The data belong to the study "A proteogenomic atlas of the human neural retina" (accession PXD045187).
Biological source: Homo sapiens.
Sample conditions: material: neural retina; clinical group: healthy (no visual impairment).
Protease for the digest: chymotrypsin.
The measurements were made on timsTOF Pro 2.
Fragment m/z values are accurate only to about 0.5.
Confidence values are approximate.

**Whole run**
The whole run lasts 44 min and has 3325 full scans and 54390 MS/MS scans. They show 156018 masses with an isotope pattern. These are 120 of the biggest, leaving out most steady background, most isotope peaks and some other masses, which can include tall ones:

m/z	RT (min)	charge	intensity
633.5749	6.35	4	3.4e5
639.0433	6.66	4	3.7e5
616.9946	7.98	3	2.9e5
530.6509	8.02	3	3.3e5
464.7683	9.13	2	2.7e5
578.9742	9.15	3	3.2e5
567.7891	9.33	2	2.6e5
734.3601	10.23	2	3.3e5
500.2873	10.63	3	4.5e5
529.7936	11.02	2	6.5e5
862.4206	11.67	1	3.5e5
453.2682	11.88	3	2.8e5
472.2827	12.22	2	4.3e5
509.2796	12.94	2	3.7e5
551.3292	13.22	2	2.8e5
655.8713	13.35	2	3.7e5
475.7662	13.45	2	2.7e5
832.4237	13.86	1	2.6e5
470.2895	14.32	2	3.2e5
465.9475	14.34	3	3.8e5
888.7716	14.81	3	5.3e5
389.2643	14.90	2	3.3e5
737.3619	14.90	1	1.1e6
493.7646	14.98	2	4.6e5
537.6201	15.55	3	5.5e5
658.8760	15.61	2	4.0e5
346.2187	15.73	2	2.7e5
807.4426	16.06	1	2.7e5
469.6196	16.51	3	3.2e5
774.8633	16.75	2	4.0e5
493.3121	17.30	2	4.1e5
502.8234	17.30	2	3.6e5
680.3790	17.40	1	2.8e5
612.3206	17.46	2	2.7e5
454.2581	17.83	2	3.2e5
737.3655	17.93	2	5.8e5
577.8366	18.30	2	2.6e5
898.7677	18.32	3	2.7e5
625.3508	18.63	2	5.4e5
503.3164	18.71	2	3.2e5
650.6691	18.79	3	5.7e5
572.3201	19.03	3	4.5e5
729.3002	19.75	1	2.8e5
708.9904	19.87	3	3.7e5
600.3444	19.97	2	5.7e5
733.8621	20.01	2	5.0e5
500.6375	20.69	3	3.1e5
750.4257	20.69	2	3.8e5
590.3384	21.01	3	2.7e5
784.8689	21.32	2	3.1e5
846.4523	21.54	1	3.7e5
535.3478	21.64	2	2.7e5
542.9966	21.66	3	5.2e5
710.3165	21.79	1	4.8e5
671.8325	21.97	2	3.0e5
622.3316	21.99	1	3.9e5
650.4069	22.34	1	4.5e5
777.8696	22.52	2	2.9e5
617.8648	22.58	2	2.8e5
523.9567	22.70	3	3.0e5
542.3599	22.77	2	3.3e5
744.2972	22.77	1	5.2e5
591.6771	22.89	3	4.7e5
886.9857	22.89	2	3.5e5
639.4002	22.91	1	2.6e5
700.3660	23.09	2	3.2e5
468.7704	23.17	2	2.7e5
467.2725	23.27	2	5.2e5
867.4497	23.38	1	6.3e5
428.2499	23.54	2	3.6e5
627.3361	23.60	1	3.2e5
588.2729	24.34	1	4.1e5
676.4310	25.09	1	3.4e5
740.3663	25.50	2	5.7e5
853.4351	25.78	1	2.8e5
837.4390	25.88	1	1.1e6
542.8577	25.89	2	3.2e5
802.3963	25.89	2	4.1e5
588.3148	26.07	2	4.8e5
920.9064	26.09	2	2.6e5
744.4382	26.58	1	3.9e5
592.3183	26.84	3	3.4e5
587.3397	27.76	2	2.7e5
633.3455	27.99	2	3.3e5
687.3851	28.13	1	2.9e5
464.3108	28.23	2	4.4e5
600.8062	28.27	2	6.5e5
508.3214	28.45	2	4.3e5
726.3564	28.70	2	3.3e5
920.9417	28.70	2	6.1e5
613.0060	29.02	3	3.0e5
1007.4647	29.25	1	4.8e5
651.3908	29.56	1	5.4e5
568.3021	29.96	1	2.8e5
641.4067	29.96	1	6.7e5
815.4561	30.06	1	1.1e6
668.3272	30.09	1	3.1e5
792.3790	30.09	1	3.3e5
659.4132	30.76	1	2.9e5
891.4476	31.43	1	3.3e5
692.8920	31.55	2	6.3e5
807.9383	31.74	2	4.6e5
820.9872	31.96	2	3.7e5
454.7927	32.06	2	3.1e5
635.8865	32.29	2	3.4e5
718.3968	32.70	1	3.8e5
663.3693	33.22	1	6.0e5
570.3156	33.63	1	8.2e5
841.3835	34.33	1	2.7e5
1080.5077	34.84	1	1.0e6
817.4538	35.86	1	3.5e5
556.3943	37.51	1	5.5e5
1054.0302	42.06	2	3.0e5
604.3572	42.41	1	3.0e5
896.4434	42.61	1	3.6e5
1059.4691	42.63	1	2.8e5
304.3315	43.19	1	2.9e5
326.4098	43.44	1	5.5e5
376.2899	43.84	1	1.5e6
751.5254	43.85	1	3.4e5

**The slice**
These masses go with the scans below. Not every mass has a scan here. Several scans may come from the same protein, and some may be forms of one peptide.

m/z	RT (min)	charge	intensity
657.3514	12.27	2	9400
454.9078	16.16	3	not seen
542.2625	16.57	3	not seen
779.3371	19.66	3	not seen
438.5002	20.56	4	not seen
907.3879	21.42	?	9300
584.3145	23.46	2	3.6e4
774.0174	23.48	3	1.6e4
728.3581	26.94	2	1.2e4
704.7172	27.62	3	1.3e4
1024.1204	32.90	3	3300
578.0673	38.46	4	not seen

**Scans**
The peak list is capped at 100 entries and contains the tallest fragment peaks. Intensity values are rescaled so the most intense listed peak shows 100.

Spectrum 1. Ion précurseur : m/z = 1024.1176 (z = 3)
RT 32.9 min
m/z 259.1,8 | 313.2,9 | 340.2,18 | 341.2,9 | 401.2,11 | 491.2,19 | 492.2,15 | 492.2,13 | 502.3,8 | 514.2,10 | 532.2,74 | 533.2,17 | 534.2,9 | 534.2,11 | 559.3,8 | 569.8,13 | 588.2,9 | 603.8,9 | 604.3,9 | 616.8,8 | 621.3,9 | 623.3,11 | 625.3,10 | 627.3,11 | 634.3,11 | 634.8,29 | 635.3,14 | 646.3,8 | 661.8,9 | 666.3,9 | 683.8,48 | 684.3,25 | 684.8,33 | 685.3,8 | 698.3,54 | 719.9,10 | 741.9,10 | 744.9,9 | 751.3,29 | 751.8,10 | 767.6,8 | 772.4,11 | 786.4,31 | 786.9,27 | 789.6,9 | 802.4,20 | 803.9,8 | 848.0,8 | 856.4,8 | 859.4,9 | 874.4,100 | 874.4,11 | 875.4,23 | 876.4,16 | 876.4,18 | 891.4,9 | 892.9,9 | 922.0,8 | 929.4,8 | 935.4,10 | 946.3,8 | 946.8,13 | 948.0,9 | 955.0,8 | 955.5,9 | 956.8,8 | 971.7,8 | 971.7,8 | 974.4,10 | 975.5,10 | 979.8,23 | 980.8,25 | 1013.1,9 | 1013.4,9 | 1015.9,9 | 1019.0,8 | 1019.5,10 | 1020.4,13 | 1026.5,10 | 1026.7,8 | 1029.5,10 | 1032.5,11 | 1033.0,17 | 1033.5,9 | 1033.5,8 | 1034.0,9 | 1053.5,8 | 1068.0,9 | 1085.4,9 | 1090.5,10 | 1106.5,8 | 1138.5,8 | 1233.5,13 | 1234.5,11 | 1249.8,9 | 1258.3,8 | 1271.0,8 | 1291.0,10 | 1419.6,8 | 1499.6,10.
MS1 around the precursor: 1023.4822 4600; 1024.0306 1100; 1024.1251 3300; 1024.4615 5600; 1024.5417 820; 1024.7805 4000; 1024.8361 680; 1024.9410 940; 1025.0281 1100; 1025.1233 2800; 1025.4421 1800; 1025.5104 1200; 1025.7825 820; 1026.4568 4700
Assigned peaks:
259.1: a3
401.2: b5
491.2: y4
514.2: b6-H2O
532.2: b6
533.2: b6+i
604.3: y5
786.4: b19(2+)
802.4: y7
856.4: b10-H2O
859.4: y8
874.4: b10
946.3: y9 or b23-H2O(2+)
955.5: b23(2+)
1019.5: b25(2+)
1033.5: y10
1085.4: b13
1106.5: b27(2+)
1419.6: b33(2+)
1499.6: y16
Sequences that fit:
1) QSAGGMPGGMPGGFPGGGAPPSGGASSGPTIEEVD (prob. 90%)
Protein: Heat shock cognate 71 kDa protein (HSPA8, P11142)

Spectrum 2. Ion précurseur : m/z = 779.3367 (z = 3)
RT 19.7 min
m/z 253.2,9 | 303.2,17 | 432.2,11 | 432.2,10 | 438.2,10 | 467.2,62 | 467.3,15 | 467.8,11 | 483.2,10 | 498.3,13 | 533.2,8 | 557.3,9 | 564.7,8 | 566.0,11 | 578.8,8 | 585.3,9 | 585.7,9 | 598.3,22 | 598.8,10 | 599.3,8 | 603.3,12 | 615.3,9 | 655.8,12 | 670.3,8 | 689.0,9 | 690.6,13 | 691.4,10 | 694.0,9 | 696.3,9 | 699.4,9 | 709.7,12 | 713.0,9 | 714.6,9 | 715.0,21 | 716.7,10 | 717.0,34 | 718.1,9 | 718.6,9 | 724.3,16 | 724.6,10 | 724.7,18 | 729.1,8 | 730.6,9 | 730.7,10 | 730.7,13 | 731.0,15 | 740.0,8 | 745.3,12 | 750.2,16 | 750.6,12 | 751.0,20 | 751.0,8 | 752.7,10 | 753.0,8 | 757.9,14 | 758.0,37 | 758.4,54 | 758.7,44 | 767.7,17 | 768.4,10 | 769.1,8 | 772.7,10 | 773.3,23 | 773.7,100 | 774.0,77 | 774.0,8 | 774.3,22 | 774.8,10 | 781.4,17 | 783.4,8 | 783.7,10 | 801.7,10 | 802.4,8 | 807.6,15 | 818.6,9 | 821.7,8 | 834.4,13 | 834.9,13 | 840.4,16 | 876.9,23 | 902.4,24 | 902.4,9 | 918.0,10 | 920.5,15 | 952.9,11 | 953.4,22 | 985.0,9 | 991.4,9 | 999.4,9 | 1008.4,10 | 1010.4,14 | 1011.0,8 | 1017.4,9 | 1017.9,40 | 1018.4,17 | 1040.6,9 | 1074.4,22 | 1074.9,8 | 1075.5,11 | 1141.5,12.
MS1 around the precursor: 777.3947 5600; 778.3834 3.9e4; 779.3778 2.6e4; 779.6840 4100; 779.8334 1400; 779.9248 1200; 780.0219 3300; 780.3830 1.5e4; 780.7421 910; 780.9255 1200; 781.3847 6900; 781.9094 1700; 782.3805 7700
Assigned peaks:
303.2: y2
432.2: b5
467.2: y7(2+)
498.3: y4-H2O
533.2: b6
655.8: y10(2+)
670.3: b7
717.0: y19(3+)
740.0: y12-H2O(2+)
773.7: prec-H2O(3+)
783.4: b8
802.4: y6-NH3
840.4: b9
952.9: y16(2+)
1010.4: y17(2+)
1017.9: b19(2+)
1074.4: y19(2+)
1141.5: b12
Sequences that fit:
1) STAGDTHLGGEDFDNRM(ox)VNHF (prob. 99%)
Protein: Heat shock cognate 71 kDa protein (HSPA8, P11142)

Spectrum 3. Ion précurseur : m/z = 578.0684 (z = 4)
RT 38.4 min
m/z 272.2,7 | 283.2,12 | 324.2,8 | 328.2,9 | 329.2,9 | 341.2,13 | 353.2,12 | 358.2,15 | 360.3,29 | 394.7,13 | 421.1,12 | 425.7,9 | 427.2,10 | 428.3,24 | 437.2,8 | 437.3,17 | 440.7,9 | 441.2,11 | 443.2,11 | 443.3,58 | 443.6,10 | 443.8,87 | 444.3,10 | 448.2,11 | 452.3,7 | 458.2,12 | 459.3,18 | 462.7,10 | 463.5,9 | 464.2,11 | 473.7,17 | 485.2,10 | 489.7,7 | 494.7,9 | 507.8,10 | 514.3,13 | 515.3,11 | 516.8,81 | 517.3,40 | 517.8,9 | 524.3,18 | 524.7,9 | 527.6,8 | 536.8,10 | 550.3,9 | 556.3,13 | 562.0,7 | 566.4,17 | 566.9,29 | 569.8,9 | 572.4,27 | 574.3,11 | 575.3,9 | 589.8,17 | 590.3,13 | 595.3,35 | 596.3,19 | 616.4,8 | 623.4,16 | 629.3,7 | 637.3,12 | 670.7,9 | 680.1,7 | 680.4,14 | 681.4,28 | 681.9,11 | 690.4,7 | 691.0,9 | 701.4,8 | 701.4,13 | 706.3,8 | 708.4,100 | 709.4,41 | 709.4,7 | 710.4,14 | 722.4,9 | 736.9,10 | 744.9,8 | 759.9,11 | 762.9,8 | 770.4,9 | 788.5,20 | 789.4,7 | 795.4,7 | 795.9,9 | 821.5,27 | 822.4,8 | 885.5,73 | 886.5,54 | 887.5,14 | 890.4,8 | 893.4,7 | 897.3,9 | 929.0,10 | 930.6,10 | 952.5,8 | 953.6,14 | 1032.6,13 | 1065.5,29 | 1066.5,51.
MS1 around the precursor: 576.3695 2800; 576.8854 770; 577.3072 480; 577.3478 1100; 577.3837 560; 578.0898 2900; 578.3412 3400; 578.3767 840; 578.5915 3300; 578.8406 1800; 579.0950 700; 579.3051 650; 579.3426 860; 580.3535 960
Assigned peaks:
324.2: b6(2+)
517.3: b10(2+)
566.9: b11(2+)
629.3: b6-H2O
706.3: a7
759.9: y12(2+)
788.5: y13(2+)
930.6: b17(2+)
953.6: y16(2+)
Sequences that fit:
1) MGKSNESGELVAIKRMKRKF (prob. 90%)
Protein: Serine/threonine-protein kinase MAK (MAK, P20794)

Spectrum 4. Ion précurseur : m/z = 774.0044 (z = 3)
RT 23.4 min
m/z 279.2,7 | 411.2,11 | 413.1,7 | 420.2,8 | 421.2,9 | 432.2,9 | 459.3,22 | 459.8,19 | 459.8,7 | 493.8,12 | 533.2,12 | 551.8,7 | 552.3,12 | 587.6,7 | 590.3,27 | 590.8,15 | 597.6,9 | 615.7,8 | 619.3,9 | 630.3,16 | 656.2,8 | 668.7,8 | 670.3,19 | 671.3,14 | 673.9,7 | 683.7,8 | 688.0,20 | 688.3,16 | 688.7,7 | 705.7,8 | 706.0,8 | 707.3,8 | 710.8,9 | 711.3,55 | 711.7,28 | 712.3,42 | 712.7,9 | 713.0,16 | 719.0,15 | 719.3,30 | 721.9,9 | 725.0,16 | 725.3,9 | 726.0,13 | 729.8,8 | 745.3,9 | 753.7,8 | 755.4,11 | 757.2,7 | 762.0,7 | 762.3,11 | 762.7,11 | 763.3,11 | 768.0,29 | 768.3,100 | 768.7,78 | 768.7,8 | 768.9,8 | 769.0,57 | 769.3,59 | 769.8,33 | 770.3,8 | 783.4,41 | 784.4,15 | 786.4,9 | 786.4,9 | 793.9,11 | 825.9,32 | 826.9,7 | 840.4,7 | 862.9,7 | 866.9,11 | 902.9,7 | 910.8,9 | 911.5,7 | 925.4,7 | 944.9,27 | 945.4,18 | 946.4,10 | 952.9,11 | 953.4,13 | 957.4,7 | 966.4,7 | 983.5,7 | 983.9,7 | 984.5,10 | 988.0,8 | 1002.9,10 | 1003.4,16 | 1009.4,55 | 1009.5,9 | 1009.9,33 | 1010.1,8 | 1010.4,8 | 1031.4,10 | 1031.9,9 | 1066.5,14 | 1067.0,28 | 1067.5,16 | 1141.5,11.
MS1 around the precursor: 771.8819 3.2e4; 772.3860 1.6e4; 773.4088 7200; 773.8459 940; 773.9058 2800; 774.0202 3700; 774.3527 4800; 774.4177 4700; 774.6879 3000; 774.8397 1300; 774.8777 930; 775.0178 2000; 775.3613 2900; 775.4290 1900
Relative to scan 2, this peptide measures about 16.00 Da lighter. Recurring here: scan 2's b5, b6, b7, b8, b9 and b12. Shifted by that mass, divided by the ion's charge: scan 2's y16(2+) to 944.9, y19(2+) to 1066.5, y19(3+) to 711.3.
Assigned peaks:
432.2: b5
533.2: b6
630.3: y5-NH3 or y16(3+)
670.3: b7
711.3: y19(3+)
719.3: b20(3+)
768.3: prec-H2O(3+)
769.3: y13(2+)
783.4: b8
784.4: b8+i
786.4: y6-NH3
825.9: y14(2+)
840.4: b9
902.9: b17(2+)
944.9: y16(2+)
1009.4: b19(2+)
1066.5: y19(2+)
1141.5: b12
Sequences that fit:
1) STAGDTHLGGEDFDNRMVNHF (prob. 99%)
Protein: Heat shock cognate 71 kDa protein (HSPA8, P11142)

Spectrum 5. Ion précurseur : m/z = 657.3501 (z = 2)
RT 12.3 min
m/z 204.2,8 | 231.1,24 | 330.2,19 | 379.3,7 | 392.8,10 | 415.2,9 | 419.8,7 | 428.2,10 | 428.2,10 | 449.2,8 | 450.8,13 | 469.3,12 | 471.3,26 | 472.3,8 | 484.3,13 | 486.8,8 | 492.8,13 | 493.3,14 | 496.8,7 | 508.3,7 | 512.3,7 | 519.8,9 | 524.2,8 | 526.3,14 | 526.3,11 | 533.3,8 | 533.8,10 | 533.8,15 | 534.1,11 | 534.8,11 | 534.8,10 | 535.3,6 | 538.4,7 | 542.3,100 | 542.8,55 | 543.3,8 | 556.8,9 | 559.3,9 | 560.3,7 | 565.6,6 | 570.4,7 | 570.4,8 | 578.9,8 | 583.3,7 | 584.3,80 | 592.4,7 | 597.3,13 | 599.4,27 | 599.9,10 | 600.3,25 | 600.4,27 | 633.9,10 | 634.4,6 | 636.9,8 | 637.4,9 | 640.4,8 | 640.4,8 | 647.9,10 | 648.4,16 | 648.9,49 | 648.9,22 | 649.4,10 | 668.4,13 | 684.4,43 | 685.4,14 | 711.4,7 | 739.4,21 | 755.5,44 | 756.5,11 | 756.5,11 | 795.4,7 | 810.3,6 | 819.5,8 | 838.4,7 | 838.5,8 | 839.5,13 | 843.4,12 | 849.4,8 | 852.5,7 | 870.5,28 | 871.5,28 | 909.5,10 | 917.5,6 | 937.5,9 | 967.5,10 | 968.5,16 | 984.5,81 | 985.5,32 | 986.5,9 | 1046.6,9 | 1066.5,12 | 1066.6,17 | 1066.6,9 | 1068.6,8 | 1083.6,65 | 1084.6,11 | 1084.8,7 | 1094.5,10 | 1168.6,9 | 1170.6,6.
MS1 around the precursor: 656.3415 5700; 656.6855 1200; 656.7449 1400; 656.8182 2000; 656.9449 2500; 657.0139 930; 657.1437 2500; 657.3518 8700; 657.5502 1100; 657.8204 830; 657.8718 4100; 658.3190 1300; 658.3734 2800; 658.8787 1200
Assigned peaks:
231.1: b2
330.2: b3
471.3: y4
472.3: y4+i
492.8: y9(2+)
542.3: y10(2+) or b5-NH3
559.3: b5
584.3: b11(2+)
648.4: prec-H2O(2+)
684.4: y6
685.4: y6+i
755.5: y7
756.5: y7+i
843.4: b8
852.5: y8-H2O
870.5: y8
967.5: y9-NH3
984.5: y9
985.5: y9+i
1066.6: y10-NH3
1068.6: b10
1083.6: y10
1084.6: y10+i
Sequences that fit:
1) MVVNDAGRPKVQ (prob. 99%)
Protein: Heat shock cognate 71 kDa protein (HSPA8, P11142)

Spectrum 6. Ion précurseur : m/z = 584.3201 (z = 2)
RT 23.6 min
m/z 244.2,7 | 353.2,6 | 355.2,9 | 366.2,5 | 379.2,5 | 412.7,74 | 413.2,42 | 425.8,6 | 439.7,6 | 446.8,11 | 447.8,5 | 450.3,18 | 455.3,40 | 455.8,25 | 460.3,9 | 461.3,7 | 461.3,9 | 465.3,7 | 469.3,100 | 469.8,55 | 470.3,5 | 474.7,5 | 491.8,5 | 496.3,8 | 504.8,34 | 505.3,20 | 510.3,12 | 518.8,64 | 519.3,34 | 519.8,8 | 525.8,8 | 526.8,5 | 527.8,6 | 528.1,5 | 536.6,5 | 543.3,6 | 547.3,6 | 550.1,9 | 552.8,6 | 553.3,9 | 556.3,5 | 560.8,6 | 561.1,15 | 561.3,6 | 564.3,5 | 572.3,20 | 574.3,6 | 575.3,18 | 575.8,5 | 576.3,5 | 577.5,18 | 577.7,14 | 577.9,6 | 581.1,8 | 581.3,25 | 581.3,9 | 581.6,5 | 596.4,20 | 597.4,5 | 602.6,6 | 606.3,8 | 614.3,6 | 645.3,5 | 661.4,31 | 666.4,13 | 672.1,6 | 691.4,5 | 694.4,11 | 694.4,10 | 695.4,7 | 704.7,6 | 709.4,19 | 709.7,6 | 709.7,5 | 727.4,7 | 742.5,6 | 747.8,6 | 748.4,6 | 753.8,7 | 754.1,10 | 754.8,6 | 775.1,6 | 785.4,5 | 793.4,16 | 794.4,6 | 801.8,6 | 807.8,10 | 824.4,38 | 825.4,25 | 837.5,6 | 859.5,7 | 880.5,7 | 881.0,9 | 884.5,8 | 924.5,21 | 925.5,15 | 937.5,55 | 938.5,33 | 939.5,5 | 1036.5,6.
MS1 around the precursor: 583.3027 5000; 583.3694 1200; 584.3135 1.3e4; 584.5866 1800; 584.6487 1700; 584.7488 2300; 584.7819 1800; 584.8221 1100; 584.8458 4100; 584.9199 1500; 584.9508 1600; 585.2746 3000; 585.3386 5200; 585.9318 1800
Assigned peaks:
244.2: b2
355.2: y6(2+) or b6(2+)
412.7: b7(2+)
469.3: b8(2+)
518.8: b9(2+)
572.3: b5
575.3: prec-H2O(2+)
596.4: y5
597.4: y5+i
709.4: b6 or y6
824.4: b7
825.4: b7+i
837.5: y7
924.5: y8
925.5: y8+i
937.5: b8
938.5: b8+i
1036.5: b9
Sequences that fit:
1) DKSQIHDIVL (prob. 99%)
Protein: Heat shock cognate 71 kDa protein (HSPA8, P11142)

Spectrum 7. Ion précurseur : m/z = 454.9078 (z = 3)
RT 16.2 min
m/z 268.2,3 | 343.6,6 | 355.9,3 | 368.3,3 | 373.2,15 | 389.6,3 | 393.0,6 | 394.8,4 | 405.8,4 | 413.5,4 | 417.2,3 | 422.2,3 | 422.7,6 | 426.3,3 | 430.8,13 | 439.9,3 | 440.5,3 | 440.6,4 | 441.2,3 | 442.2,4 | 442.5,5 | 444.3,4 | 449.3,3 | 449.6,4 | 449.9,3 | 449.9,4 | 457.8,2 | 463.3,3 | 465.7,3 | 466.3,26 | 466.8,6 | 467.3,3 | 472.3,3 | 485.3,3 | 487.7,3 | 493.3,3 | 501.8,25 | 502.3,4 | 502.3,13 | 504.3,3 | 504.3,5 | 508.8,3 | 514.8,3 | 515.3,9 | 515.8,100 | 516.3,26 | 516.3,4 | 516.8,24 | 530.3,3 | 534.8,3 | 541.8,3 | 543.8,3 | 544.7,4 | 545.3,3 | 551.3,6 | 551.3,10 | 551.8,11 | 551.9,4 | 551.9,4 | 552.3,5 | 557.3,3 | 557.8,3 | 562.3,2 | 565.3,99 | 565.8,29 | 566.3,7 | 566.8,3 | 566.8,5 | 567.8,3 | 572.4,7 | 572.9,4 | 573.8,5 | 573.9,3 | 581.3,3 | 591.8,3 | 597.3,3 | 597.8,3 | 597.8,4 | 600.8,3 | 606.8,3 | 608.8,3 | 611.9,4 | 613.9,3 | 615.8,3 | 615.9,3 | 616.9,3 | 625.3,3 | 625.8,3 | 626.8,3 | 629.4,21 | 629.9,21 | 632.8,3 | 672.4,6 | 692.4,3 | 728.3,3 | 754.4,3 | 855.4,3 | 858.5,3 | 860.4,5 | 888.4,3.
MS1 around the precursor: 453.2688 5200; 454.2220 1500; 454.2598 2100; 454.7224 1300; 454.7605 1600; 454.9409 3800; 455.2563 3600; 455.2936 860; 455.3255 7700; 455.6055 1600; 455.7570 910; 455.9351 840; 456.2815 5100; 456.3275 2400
Assigned peaks:
373.2: b6(2+)
430.8: b7(2+)
466.3: b8(2+) or b4-NH3
515.8: b9(2+)
565.3: b10(2+)
629.4: b11(2+)
860.4: b7
Sequences that fit:
1) IGRRFDDAVVQS (prob. 99%)
Protein: Heat shock cognate 71 kDa protein (HSPA8, P11142)

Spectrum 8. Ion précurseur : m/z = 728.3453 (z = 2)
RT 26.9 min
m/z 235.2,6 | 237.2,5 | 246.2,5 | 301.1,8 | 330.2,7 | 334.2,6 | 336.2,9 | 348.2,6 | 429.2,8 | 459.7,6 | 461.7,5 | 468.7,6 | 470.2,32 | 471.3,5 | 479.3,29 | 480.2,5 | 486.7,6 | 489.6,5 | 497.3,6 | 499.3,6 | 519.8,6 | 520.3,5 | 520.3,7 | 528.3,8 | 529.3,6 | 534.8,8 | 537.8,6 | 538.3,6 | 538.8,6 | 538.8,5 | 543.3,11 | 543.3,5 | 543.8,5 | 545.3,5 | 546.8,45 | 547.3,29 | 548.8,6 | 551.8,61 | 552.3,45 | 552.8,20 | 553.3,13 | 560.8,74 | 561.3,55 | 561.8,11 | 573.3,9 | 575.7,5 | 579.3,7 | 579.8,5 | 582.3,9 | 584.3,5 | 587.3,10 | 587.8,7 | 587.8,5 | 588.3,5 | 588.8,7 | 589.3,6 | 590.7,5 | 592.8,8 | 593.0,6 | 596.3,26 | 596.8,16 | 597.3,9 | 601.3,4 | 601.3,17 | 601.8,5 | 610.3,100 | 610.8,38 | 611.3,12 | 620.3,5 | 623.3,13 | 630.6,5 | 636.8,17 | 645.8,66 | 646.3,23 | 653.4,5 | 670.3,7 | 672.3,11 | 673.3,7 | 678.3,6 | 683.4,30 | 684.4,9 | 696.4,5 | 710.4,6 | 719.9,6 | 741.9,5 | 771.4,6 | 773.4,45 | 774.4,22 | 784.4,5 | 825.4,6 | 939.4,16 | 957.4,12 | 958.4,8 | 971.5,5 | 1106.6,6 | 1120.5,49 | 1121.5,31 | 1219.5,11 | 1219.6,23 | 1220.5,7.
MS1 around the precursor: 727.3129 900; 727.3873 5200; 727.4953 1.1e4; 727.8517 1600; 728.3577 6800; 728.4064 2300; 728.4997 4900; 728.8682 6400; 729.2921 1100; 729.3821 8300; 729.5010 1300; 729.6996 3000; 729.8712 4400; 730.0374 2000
Assigned peaks:
237.2: y2
301.1: b3
336.2: y3
479.3: b9(2+)
499.3: y4
543.3: a5
560.8: b10(2+)
610.3: b11(2+)
645.8: b12(2+)
672.3: b6
683.4: y6
684.4: y6+i
773.4: b7
774.4: b7+i
784.4: y7
939.4: b9-H2O
957.4: b9
958.4: b9+i
1120.5: b10
1121.5: b10+i
1219.6: b11
1220.5: b11+i
Sequences that fit:
1) DQGNRTTPSYVAF (prob. 99%)
Protein: Heat shock cognate 71 kDa protein (HSPA8, P11142) (or a close relative)

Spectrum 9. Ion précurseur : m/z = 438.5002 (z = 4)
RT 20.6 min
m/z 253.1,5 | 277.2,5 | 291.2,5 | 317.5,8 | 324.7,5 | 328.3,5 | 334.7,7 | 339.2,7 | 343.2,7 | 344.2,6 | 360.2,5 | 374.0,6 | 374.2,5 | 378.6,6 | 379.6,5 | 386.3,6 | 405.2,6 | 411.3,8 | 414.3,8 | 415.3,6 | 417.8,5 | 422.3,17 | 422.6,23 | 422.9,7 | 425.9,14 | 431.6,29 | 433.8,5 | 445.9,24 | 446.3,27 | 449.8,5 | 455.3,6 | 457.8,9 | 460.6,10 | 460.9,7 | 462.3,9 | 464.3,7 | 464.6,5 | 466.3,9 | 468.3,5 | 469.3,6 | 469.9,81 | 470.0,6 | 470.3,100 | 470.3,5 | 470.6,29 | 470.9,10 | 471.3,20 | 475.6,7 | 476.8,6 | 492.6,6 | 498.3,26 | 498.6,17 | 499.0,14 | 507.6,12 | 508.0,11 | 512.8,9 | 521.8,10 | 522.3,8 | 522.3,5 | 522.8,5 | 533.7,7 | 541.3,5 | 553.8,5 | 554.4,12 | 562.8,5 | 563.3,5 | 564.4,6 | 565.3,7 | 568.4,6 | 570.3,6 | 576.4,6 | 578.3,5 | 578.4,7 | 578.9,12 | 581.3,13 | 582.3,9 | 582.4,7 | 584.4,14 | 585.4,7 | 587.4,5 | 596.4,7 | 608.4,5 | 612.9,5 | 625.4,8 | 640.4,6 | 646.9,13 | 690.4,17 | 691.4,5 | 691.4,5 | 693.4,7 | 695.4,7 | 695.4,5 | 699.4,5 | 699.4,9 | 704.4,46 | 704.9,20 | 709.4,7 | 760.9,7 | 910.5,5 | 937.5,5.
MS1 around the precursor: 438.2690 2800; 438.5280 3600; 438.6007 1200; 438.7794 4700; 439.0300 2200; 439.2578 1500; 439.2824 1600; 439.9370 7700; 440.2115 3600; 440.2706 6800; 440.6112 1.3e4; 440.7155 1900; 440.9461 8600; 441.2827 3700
Assigned peaks:
343.2: b3
414.3: b7(2+)
457.8: b8(2+)
469.9: b12(3+)
508.0: b13(3+)
512.8: b9-H2O(2+)
521.8: b9(2+)
584.4: b5 or y10(2+)
596.4: y5
646.9: b11(2+)
699.4: b6
704.4: b12(2+)
709.4: y6
Sequences that fit:
1) RDAKLDKSQIHDIVL (prob. 99%)
Protein: Heat shock cognate 71 kDa protein (HSPA8, P11142)

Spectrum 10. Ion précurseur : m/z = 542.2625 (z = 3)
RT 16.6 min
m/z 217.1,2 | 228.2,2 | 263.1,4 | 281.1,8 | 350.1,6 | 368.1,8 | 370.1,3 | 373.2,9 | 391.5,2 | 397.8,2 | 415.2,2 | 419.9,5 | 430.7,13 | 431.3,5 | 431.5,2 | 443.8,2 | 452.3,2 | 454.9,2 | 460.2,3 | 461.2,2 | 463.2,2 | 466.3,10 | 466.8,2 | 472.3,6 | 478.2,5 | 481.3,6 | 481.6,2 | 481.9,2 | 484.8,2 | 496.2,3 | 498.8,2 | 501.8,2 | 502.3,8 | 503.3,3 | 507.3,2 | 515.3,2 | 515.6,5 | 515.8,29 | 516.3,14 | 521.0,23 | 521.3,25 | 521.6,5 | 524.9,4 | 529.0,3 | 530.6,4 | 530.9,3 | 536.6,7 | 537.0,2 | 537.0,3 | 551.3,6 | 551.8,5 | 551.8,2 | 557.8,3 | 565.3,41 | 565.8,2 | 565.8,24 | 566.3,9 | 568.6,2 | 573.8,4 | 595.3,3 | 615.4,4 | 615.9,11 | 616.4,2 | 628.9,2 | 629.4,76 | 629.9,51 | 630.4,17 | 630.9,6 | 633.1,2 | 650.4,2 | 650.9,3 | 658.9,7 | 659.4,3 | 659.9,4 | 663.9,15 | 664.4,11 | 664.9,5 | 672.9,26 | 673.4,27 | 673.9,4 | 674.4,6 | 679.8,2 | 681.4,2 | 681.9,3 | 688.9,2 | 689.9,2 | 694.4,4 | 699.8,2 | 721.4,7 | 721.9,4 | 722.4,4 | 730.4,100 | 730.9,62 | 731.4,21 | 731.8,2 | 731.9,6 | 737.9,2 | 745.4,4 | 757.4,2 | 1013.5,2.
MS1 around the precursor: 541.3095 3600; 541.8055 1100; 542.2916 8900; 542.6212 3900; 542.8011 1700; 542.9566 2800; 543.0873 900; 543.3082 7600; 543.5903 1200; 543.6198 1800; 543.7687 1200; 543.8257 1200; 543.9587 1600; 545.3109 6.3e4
Relative to scan 7, this peptide measures about 262.06 Da heavier. The peaks in common include that scan's b6(2+), b7(2+), b9(2+), b10(2+) and b11(2+).
Assigned peaks:
281.1: y2
368.1: y3
373.2: b6(2+)
430.7: b7(2+)
466.3: b8(2+) or b4-NH3
496.2: y4
515.8: b9(2+)
565.3: b10(2+)
595.3: y5
629.4: b11(2+)
663.9: b12-H2O(2+)
672.9: b12(2+)
694.4: y6
730.4: b13(2+)
745.4: b6
Sequences that fit:
1) IGRRFDDAVVQSDM(ox) (prob. 99%)
Protein: Heat shock cognate 71 kDa protein (HSPA8, P11142)

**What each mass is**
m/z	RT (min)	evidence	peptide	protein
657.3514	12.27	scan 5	MVVNDAGRPKVQ	HSPA8
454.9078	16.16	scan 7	IGRRFDDAVVQS	HSPA8
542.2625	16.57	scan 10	IGRRFDDAVVQSDM(ox)	HSPA8
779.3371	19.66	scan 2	STAGDTHLGGEDFDNRM(ox)VNHF	HSPA8
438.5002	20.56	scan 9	RDAKLDKSQIHDIVL	HSPA8
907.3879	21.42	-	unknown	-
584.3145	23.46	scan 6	DKSQIHDIVL	HSPA8
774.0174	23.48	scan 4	STAGDTHLGGEDFDNRMVNHF	HSPA8
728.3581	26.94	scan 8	DQGNRTTPSYVAF	HSPA8 (or a close relative)
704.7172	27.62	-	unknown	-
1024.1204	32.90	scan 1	QSAGGMPGGMPGGFPGGGAPPSGGASSGPTIEEVD	HSPA8
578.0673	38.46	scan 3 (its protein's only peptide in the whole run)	MGKSNESGELVAIKRMKRKF	MAK (rests on one peptide)

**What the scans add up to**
- Scans 1, 2, 4, 5, 6, 7, 8, 9 and 10: 8 peptides of Heat shock cognate 71 kDa protein (HSPA8, P11142). These scans cover residues 32-44, 74-87, 93-104, 221-241, 322-336 and 612-646 of its 646 residues. 1 of the peptides could also come from a close relative.